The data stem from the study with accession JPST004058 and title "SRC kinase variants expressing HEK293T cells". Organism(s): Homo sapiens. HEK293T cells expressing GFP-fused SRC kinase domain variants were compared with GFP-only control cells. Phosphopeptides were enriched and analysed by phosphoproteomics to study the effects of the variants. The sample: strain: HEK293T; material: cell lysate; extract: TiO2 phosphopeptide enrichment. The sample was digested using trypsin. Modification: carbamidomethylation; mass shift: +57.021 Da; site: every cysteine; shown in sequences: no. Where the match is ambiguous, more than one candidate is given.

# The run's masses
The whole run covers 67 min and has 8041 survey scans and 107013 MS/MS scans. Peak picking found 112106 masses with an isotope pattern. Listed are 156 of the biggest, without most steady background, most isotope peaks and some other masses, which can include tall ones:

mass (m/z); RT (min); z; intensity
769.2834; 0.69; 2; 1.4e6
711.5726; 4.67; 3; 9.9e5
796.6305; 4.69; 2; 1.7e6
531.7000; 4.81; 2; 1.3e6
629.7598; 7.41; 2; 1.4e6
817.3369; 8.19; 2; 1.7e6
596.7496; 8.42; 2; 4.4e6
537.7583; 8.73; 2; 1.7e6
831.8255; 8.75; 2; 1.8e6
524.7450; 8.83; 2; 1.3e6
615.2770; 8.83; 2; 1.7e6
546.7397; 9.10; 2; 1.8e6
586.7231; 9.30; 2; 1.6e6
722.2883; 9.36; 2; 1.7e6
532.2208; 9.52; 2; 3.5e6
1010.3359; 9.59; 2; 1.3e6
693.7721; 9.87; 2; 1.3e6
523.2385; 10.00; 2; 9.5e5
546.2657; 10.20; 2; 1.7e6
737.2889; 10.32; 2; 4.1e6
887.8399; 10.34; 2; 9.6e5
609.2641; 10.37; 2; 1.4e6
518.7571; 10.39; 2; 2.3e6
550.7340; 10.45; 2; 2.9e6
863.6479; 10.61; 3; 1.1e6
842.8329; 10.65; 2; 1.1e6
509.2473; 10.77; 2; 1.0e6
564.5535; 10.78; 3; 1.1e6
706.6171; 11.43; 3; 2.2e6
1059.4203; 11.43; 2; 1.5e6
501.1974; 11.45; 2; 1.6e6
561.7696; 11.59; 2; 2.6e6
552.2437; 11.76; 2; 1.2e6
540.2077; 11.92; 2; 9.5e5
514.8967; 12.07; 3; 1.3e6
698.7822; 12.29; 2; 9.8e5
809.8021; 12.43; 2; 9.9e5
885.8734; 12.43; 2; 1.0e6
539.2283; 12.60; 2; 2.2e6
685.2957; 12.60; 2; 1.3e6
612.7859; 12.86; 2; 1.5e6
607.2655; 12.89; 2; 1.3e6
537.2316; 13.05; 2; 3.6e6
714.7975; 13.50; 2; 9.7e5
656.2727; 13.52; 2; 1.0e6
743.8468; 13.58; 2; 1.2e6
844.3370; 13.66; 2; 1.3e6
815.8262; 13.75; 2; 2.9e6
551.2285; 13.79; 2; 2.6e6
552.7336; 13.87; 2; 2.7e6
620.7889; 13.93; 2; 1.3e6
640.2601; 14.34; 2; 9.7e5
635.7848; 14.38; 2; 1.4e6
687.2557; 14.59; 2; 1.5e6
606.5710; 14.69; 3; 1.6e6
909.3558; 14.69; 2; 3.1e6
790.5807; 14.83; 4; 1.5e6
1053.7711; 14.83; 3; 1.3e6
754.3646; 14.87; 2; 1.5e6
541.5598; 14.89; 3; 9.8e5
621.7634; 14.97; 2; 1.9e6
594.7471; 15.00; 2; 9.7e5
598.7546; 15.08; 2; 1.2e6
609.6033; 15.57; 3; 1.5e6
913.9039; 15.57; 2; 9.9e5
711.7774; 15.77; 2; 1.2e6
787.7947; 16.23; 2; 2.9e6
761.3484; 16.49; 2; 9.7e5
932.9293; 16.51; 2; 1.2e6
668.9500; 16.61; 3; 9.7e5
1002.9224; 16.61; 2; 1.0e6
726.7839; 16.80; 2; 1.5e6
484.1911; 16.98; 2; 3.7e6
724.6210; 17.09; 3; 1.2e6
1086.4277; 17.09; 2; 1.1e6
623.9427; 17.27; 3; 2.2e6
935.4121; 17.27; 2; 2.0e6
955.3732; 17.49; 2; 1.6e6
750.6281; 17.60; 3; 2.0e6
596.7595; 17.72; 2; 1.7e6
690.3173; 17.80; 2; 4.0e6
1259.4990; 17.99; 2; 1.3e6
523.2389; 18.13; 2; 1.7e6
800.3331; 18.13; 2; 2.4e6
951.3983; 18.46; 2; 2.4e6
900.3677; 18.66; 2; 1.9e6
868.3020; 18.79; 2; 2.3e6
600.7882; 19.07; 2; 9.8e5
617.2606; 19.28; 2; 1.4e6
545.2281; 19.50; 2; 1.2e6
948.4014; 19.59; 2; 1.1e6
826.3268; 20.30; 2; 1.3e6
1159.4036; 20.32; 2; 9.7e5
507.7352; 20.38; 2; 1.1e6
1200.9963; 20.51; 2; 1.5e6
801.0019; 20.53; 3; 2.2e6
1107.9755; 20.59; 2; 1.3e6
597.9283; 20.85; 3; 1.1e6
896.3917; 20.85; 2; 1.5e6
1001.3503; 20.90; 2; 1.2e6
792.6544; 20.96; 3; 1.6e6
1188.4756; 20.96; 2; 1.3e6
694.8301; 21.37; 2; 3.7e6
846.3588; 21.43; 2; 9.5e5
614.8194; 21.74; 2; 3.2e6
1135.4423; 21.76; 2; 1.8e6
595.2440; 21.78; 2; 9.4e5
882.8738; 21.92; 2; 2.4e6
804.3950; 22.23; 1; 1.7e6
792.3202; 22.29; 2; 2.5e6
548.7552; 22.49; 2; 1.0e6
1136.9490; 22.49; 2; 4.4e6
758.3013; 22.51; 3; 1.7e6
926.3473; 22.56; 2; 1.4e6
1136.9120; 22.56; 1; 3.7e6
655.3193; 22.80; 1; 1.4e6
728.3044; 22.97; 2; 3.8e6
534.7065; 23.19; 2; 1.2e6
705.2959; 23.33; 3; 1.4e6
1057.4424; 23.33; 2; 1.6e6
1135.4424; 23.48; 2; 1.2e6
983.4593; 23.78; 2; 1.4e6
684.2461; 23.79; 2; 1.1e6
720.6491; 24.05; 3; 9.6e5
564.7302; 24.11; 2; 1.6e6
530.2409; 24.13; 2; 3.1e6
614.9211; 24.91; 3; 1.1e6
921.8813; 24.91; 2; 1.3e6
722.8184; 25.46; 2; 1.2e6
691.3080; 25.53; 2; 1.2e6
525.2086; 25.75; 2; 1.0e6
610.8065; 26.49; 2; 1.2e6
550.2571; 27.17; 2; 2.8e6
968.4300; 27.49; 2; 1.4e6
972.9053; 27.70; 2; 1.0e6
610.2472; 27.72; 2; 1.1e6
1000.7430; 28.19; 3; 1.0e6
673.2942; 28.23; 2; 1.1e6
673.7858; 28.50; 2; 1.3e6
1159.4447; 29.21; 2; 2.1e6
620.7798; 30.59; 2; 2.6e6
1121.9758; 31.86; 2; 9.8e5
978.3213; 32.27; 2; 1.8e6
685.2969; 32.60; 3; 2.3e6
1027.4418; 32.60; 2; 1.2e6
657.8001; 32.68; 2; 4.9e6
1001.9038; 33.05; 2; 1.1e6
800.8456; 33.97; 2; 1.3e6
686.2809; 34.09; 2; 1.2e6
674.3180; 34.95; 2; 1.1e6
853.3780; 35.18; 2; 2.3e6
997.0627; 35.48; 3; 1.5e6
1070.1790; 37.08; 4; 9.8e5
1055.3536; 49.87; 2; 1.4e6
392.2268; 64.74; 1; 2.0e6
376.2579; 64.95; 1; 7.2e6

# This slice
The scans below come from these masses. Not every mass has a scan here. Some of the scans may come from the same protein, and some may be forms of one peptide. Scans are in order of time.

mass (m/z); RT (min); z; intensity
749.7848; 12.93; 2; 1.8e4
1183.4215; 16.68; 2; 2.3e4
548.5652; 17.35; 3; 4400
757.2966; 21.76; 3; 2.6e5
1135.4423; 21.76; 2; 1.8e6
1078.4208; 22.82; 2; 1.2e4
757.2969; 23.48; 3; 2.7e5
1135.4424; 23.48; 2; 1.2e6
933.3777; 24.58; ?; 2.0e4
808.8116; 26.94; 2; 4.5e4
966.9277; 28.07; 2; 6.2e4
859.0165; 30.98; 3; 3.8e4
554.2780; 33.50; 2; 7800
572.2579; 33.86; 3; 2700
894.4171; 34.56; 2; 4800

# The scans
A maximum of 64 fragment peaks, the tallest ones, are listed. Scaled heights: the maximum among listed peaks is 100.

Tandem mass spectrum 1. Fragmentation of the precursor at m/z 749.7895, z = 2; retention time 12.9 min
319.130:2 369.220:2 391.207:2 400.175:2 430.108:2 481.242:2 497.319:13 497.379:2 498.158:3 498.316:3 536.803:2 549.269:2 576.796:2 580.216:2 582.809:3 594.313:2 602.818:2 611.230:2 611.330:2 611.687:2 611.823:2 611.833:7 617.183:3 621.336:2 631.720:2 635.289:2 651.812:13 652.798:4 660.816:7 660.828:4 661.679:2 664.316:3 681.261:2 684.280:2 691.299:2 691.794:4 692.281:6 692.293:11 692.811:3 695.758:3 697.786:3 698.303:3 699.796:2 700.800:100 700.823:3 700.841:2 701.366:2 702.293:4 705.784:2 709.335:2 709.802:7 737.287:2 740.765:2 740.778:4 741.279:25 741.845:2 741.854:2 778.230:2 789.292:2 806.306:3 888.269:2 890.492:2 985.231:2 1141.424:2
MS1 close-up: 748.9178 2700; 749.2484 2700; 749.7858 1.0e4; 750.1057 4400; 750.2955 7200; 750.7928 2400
Call: CRT(+79.97)LS(+79.97)GS(+79.97)PRPK
Estimated probability: 35%
Other possibilities: none found
From: CDK5 and ABL1 enzyme substrate 1 (CABLES1, Q8TDN4), if the peptide is right
What each peak is:
400.175	b3-H3PO4
497.319	y4
498.158	b3
611.230	b4
664.316	y5
700.800	prec-H3PO4++
737.287	b6-H3PO4
740.778	prec-H2O++
741.279	prec-NH3++
778.230	b5
985.231	b7-NH3

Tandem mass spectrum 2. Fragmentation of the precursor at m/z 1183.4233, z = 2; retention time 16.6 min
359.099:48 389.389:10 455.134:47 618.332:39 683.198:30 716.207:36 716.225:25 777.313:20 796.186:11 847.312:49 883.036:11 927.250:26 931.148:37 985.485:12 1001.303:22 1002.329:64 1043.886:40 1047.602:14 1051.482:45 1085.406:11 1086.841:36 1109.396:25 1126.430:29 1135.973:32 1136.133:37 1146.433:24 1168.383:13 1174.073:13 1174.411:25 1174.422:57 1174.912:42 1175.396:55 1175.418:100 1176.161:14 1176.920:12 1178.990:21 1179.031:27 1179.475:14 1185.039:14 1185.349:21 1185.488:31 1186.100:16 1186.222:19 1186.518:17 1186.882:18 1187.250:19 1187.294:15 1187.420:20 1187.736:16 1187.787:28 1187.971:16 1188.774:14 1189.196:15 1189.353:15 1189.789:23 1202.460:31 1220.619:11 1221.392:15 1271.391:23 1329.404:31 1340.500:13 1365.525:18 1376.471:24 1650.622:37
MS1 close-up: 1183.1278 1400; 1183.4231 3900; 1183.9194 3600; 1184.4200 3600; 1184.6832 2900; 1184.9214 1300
Call: NM(+15.99)GGPY(+79.97)GGGNYGPGGSGGSGGY(+79.97)GGR
Estimated probability: 50%
Other possibilities: NM(+15.99)GGPY(+79.97)GGGNYGPGGSGGS(+79.97)GGYGGR 10%
The site of the modification is ambiguous.
From: Heterogeneous nuclear ribonucleoproteins A2/B1 (HNRNPA2B1, P22626), if the peptide is right
What each peak is for the leading candidate:
359.099	b4-NH3
455.134	int GGPY(+79.97)
716.207	b6
847.312	y9
1001.303	b10
1043.886	y23-H2O++
1174.411	prec-H2O++
1174.912	prec-NH3++
1175.418	prec-NH3++ iso1
1202.460	y14
1221.392	b12
1365.525	y15
1650.622	y19

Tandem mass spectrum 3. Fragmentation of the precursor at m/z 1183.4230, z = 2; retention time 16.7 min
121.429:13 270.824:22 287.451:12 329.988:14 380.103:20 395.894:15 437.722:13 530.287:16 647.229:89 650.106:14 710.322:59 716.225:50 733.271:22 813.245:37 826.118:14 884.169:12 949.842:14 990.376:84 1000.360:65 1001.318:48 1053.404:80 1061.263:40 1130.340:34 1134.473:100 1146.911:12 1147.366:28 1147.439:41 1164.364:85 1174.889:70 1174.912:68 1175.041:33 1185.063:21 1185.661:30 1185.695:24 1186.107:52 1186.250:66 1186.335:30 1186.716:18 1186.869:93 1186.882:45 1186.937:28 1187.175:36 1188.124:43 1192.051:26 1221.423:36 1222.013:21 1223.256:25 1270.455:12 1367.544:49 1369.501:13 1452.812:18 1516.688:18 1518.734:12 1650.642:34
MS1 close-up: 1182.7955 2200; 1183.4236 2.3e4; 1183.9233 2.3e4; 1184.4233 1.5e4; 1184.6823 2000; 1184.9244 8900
Call: NM(+15.99)GGPY(+79.97)GGGNY(+79.97)GPGGSGGSGGYGGR
Estimated probability: 15%
Other possibilities: NM(+15.99)GGPYGGGNY(+79.97)GPGGS(+79.97)GGSGGYGGR 15%; NM(+15.99)GGPY(+79.97)GGGNYGPGGSGGSGGY(+79.97)GGR 10%; NM(+15.99)GGPY(+79.97)GGGNYGPGGS(+79.97)GGSGGYGGR 5%
The site of the modification is ambiguous.
From: Heterogeneous nuclear ribonucleoproteins A2/B1 (HNRNPA2B1, P22626), if the peptide is right
What each peak is for the leading candidate:
710.322	y8
1001.318	b10
1174.912	prec-NH3++
1650.642	y19

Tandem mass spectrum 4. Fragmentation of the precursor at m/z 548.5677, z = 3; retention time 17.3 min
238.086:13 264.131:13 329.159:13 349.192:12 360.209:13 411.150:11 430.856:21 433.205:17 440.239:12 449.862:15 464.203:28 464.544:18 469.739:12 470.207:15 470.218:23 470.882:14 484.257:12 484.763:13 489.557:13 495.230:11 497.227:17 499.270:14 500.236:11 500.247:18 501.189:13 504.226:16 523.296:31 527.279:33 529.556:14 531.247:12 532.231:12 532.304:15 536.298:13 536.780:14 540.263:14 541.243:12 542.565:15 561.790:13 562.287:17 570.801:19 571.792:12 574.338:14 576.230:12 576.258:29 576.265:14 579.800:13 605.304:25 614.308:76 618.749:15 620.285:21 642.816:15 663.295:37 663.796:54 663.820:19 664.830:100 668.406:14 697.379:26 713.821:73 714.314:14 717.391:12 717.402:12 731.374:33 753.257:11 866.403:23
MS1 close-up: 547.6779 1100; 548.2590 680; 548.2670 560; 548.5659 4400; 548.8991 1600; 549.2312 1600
Call: GCTSSSSLS(+79.97)PPRGDR
Estimated probability: 75%
Other possibilities: GCTSSSS(+79.97)LSPPRGDR 5%; GCTSSS(+79.97)SLSPPRGDR 5%
The site of the modification is ambiguous.
From: RNA-binding region-containing protein 3 (RNPC3, Q96LT9)
What each peak is for the leading candidate:
329.159	y3-H2O
349.192	y6++
527.279	y10-H3PO4++
542.565	prec-H2O+++
576.265	y10++
614.308	y12-H3PO4++
663.295	y12++
663.796	y12++ iso1
664.830	y13-H3PO4++
697.379	y6
713.821	y13++

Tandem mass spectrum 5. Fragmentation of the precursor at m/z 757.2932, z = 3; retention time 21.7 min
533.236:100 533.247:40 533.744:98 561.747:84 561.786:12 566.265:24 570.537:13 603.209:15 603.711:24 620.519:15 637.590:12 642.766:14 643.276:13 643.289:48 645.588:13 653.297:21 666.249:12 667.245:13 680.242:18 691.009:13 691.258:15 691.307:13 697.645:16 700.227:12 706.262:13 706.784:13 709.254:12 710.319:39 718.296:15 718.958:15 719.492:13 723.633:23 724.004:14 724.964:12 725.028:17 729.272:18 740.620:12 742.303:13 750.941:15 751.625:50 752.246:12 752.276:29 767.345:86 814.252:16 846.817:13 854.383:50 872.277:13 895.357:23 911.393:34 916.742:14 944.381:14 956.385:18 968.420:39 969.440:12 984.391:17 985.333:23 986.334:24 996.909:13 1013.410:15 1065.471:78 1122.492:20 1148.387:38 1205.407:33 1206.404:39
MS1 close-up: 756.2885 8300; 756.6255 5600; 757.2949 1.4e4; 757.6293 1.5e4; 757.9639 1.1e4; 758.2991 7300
Call: NMGGPY(+79.97)GGGNYGPGGSGGSGGYGGR
Estimated probability: 95%
Other possibilities: none found
From: Heterogeneous nuclear ribonucleoproteins A2/B1 (HNRNPA2B1, P22626)
What each peak is:
533.236	y13++
561.747	y14++
566.265	y6
643.276	y15++
653.297	y7
691.307	y16-H2O++
700.227	b6
710.319	y8
751.625	prec-NH3+++
767.345	y9
814.252	b8
854.383	y10
911.393	y11
968.420	y12
984.391	y22++
985.333	b10
986.334	b10 iso1
1065.471	y13
1122.492	y14
1148.387	b11
1205.407	b12
1206.404	b12 iso1

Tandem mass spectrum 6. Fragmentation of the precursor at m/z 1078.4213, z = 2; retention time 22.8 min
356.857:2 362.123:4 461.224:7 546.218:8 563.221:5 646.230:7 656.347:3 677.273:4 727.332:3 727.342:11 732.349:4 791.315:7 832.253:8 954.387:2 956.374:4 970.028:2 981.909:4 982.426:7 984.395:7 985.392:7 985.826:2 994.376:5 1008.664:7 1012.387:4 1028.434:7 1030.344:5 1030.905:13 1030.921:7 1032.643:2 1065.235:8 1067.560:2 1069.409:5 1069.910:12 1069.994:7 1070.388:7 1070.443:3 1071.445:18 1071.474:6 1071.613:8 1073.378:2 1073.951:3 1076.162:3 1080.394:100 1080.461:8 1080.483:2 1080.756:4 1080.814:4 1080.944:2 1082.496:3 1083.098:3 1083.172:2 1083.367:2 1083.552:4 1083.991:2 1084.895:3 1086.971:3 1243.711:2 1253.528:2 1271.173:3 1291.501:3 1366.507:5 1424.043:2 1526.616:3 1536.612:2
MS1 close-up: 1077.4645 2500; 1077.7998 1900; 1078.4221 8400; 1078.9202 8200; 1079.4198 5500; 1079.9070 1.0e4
Call: MGGPYGGGNYGPGGSGGSGGY(+79.97)GGR
Estimated probability: 30%
Other possibilities: MGGPYGGGNYGPGGSGGS(+79.97)GGYGGR 20%; MGGPYGGGNYGPGGS(+79.97)GGSGGYGGR 15%
The site of the modification is ambiguous.
From: Heterogeneous nuclear ribonucleoproteins A2/B1 (HNRNPA2B1, P22626), if the peptide is right
What each peak is for the leading candidate:
563.221	b6
646.230	y6
677.273	b8
791.315	b9
954.387	b10
984.395	y22++
994.376	b11-NH3
1069.409	prec-H2O++
1069.910	prec-NH3++
1291.501	b15-H2O
1536.612	y17

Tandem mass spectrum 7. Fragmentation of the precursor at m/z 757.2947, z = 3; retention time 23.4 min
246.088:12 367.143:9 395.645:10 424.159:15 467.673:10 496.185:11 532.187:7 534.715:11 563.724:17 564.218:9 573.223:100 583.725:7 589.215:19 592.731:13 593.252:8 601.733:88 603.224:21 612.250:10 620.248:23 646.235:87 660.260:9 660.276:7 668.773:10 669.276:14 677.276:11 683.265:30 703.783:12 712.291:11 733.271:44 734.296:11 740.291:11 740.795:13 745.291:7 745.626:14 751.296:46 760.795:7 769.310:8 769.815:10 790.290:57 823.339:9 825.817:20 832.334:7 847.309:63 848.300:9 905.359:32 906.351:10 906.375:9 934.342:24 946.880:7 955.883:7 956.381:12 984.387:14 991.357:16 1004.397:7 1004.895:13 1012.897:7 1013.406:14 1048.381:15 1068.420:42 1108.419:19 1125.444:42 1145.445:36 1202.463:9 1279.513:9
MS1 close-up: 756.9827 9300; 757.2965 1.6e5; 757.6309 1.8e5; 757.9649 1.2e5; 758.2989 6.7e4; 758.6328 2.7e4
Call: NMGGPYGGGNYGPGGSGGSGGY(+79.97)GGR
Estimated probability: 99%
Other possibilities: none found
From: Heterogeneous nuclear ribonucleoproteins A2/B1 (HNRNPA2B1, P22626)
What each peak is:
246.088	b2
367.143	y7++
395.645	y8++
424.159	y9++
467.673	y10++
496.185	y11++
532.187	y4
564.218	y13-H2O++
573.223	y13++
589.215	y5
592.731	y14-H2O++
601.733	y14++
603.224	b6-NH3
620.248	b6
646.235	y6
677.276	b7
683.265	y15++
733.271	y7
734.296	b8
740.291	y16++
740.795	y16++ iso1
751.296	prec-H2O+++
790.290	y8
825.817	y19++
847.309	y9
905.359	b10
934.342	y10
946.880	y21-H2O++
955.883	y21++
956.381	y21++ iso1
984.387	y22++
991.357	y11
1004.397	y23-NH3++
1004.895	y23-NH3++ iso1
1012.897	y23++
1013.406	y23++ iso1
1048.381	y12
1068.420	b11
1108.419	b12-NH3
1125.444	b12
1145.445	y13
1202.463	y14
1279.513	b14

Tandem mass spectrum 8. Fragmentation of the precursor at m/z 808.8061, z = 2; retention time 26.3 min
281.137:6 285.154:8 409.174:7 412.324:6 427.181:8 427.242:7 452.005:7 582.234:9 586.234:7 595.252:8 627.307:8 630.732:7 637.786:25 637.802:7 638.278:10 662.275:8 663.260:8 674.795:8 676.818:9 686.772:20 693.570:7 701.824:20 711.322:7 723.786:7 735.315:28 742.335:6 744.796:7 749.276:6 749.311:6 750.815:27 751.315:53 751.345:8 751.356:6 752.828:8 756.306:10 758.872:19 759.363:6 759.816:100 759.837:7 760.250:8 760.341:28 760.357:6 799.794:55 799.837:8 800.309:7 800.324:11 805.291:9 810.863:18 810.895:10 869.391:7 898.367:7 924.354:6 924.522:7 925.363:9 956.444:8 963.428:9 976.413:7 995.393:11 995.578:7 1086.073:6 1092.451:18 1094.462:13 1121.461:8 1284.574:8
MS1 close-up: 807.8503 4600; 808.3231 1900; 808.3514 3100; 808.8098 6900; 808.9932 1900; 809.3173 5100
Call: EDLS(+79.97)PAFDHS(+79.97)PNK
Estimated probability: 99%
Other possibilities: none found
From: Tyrosine-protein phosphatase non-receptor type 2 (PTPN2, P17706)
What each peak is:
427.181	b4-H3PO4
637.786	y11-H3PO4++
662.275	y5
686.772	y11++
742.335	b7-H3PO4
759.816	prec-H3PO4++
799.794	prec-H2O++
924.354	y7
995.393	y8
1092.451	y9

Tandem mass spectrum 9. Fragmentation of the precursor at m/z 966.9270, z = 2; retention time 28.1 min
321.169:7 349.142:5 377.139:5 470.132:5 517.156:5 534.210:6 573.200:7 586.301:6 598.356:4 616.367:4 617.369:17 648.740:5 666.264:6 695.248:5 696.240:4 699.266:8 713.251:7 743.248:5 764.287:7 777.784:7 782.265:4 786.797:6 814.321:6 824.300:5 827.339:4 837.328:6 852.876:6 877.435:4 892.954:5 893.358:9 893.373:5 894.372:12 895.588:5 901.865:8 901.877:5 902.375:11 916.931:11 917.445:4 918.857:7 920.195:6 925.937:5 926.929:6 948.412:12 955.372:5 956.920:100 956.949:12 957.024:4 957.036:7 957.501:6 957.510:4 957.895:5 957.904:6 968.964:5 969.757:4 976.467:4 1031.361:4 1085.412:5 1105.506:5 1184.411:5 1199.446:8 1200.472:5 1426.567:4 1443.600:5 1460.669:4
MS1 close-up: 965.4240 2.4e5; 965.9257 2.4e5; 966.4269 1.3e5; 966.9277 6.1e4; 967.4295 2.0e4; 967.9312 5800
Call: no peptide assigned

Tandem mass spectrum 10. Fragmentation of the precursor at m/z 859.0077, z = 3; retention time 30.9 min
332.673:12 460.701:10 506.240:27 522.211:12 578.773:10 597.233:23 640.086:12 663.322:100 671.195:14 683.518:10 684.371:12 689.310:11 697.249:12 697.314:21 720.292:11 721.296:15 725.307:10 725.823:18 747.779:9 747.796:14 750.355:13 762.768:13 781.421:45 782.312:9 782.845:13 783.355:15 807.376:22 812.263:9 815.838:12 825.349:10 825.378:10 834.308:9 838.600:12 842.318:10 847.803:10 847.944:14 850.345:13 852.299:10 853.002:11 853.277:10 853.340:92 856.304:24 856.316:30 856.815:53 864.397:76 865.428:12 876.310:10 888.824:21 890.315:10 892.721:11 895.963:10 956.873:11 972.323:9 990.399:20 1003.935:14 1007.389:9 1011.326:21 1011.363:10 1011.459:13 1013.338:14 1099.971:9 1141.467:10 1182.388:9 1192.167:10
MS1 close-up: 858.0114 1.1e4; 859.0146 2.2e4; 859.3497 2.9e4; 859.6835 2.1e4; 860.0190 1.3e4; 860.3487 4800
Call: GFGDGYNGY(+79.97)GGGPGGGNFGGSPGYGGGR
Estimated probability: 75%
Other possibilities: GFGDGY(+79.97)NGYGGGPGGGNFGGSPGYGGGR 10%
The site of the modification is ambiguous.
From: Heterogeneous nuclear ribonucleoproteins A2/B1 (HNRNPA2B1, P22626)
What each peak is for the leading candidate:
506.240	y11++
597.233	b6
663.322	y7
697.314	y16++
725.823	y17++
750.355	y8
782.845	y19++
807.376	y9
853.002	prec-H2O+++
853.340	prec-NH3+++
864.397	y10
1011.326	b9
1011.459	y11
1182.388	b12

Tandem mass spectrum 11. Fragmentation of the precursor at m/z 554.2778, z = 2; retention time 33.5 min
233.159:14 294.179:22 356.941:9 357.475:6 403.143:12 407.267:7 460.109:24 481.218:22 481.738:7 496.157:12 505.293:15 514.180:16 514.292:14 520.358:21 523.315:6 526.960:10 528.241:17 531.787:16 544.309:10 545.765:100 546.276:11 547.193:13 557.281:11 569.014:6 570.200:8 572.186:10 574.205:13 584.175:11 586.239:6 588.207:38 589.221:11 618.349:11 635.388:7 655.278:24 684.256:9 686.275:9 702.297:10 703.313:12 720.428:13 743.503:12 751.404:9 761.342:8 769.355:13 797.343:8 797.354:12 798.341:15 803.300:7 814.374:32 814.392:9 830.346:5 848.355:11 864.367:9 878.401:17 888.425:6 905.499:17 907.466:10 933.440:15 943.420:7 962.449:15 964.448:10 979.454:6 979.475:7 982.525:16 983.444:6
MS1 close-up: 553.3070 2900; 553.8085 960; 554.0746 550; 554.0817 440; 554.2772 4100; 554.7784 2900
Call: KTY(+79.97)DLLFK
Estimated probability: 99%
Other possibilities: none found
From: Ras-related protein Rab-10 (RAB10, P61026)
What each peak is:
294.179	y2
407.267	y3
460.109	int TY(+79.97)D
481.218	b7++
505.293	prec-H3PO4++
520.358	y4
545.765	prec-NH3++
570.200	b4-H2O
588.207	b4
618.349	y5-NH3
635.388	y5
684.256	b5-NH3
797.343	b6-NH3
814.374	b6
878.401	y6
943.420	b7-H2O
979.454	y7

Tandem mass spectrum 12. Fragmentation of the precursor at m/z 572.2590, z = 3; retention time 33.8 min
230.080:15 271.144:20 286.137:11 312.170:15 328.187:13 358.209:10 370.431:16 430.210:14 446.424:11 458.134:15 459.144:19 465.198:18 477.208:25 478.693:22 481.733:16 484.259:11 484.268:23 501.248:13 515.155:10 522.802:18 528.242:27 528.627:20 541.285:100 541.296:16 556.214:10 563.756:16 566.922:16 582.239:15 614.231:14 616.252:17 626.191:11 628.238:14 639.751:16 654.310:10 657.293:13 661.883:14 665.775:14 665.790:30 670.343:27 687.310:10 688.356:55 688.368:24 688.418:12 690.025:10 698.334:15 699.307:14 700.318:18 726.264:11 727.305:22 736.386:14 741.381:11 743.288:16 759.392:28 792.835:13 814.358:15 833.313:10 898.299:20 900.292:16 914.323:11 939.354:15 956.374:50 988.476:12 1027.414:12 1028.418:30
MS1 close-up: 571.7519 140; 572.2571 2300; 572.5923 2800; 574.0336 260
Call: LGDVY(+79.97)VNDAFGTAHR
Estimated probability: 99%
Other possibilities: none found
From: Phosphoglycerate kinase 1 (PGK1, P00558) (or a close relative)
What each peak is:
271.144	y5++
286.137	b3
458.134	int DVY(+79.97)
484.259	y4
515.155	int GDVY(+79.97)
541.285	y5
556.214	int VY(+79.97)VN
628.238	b5
665.790	y11++
670.343	y6-H2O
688.356	y6
699.307	a6
727.305	b6
741.381	y7-H2O
759.392	y7
792.835	y14-NH3++
939.354	b8-NH3
956.374	b8
988.476	y9
1027.414	b9

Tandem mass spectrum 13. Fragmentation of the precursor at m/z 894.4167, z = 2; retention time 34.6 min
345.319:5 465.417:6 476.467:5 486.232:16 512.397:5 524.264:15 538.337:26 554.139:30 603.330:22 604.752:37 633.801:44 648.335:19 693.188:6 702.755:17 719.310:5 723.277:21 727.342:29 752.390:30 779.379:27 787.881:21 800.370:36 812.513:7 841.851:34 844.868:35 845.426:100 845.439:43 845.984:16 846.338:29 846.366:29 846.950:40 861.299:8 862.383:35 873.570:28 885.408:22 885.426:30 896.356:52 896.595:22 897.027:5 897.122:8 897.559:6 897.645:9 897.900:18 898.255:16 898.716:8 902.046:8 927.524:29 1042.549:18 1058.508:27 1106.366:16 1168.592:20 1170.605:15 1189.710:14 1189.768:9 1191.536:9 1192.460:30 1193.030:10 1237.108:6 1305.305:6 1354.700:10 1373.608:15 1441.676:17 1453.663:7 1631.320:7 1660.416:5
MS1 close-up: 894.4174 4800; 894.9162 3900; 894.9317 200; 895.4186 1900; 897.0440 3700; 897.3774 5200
Call: TSFSVGS(+79.97)DDELGPIRK
Estimated probability: 85%
Other possibilities: none found
From: Rho GTPase-activating protein 35 (ARHGAP35, Q9NRY4)
What each peak is:
800.370	y14++
845.426	prec-H3PO4++
861.299	b8
885.408	prec-H2O++
927.524	y8
1042.549	y9
1168.592	y11-H3PO4
1191.536	y10-H2O
1354.700	y13-H3PO4

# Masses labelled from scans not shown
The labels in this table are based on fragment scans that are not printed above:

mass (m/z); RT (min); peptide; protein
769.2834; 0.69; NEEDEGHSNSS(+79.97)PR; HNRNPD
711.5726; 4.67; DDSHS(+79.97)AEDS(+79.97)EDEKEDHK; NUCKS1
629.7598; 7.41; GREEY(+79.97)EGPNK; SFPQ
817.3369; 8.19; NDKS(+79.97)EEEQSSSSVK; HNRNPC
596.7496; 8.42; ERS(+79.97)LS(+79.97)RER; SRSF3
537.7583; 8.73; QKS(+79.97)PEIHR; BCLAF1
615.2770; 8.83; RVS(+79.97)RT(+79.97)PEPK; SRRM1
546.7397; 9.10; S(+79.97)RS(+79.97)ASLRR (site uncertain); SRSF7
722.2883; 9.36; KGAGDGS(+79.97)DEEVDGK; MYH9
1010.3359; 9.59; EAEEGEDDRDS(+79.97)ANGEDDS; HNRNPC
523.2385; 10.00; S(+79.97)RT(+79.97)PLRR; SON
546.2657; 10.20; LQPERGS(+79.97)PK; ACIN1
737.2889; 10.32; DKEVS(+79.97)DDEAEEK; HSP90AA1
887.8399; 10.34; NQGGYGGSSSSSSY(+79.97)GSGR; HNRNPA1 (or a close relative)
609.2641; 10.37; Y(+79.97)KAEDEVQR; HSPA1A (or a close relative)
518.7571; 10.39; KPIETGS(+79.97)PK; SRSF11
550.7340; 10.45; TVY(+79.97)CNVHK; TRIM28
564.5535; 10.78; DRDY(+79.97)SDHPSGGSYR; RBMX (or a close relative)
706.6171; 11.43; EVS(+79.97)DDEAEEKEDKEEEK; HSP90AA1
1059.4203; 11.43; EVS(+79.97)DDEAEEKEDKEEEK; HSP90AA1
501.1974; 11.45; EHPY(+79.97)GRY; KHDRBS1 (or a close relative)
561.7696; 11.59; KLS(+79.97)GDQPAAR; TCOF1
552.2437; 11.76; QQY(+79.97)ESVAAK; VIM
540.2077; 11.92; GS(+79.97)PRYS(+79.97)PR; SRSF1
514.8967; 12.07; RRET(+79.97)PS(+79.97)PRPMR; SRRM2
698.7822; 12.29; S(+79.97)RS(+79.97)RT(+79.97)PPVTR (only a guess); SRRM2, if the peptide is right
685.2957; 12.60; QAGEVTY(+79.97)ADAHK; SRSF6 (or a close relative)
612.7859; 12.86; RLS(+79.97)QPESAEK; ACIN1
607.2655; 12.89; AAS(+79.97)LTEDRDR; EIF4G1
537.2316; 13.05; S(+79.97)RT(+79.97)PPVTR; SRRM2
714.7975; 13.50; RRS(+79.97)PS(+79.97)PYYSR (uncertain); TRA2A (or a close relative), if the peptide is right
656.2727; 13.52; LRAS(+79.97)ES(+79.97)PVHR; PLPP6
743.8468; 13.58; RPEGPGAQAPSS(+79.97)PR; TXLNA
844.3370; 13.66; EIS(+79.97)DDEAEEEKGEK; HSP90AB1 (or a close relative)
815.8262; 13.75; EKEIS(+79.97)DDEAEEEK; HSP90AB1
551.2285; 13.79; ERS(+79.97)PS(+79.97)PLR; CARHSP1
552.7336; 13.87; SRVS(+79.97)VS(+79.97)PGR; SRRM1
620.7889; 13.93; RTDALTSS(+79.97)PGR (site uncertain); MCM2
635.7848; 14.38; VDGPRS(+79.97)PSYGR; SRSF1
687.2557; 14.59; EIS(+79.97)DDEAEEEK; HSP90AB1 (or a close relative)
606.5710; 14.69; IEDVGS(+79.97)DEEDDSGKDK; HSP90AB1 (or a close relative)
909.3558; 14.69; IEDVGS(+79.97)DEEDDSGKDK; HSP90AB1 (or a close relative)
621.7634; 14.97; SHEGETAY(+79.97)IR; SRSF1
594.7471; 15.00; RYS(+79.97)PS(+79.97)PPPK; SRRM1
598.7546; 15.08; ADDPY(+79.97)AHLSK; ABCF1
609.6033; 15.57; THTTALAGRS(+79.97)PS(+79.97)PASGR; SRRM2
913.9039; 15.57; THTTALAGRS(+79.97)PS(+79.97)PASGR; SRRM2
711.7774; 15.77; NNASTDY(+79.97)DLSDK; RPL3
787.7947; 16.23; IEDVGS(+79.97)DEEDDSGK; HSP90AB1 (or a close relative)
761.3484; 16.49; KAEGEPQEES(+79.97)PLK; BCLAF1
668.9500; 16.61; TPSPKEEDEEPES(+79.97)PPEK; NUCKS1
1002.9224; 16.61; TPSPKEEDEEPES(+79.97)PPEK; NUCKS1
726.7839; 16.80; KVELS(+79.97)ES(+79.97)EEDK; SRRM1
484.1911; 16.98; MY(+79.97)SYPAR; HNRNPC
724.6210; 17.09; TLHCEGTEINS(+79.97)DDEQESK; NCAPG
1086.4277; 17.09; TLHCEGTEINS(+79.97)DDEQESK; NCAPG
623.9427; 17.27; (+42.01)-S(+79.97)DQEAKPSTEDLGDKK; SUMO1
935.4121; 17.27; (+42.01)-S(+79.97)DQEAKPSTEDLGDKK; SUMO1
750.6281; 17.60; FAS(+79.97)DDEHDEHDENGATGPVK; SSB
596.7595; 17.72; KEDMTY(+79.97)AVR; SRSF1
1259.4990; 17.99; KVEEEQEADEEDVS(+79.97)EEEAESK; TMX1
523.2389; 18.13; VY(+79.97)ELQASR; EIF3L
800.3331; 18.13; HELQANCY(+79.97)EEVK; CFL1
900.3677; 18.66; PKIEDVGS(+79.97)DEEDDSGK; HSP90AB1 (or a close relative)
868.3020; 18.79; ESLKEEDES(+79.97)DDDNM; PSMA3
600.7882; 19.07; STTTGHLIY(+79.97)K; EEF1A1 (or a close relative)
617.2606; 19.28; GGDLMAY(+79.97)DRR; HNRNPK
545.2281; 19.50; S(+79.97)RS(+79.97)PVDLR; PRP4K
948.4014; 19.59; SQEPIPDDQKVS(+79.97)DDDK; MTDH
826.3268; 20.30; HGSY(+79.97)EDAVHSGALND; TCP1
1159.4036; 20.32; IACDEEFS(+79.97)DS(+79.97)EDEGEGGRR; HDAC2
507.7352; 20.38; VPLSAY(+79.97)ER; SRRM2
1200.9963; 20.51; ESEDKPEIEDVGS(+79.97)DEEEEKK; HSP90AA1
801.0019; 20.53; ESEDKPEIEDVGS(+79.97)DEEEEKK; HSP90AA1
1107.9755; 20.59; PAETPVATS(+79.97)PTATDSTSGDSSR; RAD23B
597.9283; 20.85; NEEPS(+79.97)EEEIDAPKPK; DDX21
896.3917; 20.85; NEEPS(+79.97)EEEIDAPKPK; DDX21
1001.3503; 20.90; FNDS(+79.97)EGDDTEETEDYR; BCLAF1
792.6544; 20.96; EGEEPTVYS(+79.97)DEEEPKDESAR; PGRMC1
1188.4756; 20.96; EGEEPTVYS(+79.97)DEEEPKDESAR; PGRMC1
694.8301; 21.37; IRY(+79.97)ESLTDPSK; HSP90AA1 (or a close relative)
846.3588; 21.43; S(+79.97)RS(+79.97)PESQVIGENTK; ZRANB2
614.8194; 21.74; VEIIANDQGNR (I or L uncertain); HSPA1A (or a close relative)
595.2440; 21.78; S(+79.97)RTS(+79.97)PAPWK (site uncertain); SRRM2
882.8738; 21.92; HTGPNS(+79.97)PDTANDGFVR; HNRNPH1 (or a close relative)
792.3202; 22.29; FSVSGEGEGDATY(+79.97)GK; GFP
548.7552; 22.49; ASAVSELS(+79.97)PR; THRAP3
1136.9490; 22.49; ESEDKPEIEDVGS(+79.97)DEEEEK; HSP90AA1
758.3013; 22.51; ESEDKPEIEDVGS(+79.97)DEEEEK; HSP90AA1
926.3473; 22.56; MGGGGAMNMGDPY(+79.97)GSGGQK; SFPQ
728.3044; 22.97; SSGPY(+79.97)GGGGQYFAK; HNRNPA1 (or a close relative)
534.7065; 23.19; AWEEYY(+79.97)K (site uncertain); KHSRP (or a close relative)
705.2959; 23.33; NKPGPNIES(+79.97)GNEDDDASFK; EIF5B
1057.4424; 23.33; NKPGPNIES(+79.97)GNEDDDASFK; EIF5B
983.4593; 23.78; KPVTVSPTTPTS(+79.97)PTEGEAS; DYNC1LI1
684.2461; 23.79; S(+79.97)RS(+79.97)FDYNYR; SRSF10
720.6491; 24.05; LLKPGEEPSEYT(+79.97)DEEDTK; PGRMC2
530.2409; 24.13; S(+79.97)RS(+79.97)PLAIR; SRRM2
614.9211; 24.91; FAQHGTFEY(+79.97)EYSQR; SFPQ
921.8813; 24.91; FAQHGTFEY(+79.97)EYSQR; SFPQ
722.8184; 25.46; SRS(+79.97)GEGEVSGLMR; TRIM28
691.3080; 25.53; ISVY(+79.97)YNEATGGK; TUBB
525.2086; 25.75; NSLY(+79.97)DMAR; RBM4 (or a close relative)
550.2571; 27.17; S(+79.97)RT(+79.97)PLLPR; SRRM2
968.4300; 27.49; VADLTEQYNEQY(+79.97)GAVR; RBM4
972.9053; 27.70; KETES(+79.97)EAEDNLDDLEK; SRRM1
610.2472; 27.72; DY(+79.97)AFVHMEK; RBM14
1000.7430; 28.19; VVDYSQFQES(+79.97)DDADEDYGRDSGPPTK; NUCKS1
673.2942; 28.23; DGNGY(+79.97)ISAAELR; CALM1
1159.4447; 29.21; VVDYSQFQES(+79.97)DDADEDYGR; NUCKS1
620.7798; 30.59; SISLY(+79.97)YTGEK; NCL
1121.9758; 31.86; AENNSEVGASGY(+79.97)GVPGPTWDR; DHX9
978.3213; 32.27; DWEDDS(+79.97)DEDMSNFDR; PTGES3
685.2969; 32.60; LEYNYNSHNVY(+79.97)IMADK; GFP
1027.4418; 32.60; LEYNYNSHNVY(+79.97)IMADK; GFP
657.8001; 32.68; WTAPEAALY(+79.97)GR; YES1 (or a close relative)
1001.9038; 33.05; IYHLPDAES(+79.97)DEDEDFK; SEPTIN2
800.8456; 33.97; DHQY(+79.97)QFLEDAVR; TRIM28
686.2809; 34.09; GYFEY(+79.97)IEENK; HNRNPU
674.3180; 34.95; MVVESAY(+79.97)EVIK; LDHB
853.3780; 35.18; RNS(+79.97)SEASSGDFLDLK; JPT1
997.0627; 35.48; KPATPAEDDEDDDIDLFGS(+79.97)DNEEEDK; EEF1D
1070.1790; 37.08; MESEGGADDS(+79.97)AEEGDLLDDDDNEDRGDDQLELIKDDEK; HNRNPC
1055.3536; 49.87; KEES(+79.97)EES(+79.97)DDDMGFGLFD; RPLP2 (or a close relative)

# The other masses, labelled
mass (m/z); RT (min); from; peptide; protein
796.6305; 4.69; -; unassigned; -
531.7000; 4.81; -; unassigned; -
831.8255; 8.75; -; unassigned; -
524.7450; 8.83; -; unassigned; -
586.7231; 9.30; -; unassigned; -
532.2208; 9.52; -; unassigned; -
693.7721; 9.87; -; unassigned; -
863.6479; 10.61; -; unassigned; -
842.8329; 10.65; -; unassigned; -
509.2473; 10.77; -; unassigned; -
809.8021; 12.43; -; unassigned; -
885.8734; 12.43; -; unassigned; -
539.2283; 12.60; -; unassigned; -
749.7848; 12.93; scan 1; CRT(+79.97)LS(+79.97)GS(+79.97)PRPK (only a guess); CABLES1, if the peptide is right
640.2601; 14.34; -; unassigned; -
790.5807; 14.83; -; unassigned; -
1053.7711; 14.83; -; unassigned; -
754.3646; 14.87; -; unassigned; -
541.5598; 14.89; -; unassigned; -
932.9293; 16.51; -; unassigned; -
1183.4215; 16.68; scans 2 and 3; NM(+15.99)GGPY(+79.97)GGGNYGPGGSGGSGGY(+79.97)GGR (uncertain); HNRNPA2B1, if the peptide is right
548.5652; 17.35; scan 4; GCTSSSSLS(+79.97)PPRGDR (site uncertain); RNPC3
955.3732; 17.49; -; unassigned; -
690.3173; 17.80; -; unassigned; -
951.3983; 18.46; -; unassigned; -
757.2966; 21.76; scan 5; NMGGPY(+79.97)GGGNYGPGGSGGSGGYGGR; HNRNPA2B1
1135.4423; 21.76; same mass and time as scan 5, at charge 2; NMGGPY(+79.97)GGGNYGPGGSGGSGGYGGR; HNRNPA2B1
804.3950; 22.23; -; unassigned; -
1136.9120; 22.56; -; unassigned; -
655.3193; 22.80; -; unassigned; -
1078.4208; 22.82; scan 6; MGGPYGGGNYGPGGSGGSGGY(+79.97)GGR (only a guess); HNRNPA2B1, if the peptide is right
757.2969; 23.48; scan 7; NMGGPYGGGNYGPGGSGGSGGY(+79.97)GGR; HNRNPA2B1
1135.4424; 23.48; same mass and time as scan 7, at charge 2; NMGGPYGGGNYGPGGSGGSGGY(+79.97)GGR; HNRNPA2B1
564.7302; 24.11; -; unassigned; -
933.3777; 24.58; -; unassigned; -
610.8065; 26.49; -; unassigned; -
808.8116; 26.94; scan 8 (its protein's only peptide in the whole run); EDLS(+79.97)PAFDHS(+79.97)PNK; PTPN2 (rests on one peptide)
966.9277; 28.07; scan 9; unassigned; -
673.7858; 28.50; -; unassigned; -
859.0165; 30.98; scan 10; GFGDGYNGY(+79.97)GGGPGGGNFGGSPGYGGGR (site uncertain); HNRNPA2B1
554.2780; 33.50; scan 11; KTY(+79.97)DLLFK; RAB10
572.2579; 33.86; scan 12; LGDVY(+79.97)VNDAFGTAHR; PGK1 (or a close relative)
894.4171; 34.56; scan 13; TSFSVGS(+79.97)DDELGPIRK; ARHGAP35
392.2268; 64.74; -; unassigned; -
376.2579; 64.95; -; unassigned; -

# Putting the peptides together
- Scans 5, 7 and 10: 2 peptides of Heterogeneous nuclear ribonucleoproteins A2/B1 (HNRNPA2B1, P22626). These scans cover residues 239-266 and 326-350 of its 353 residues. Scans 2, 3 and 6 may belong here too.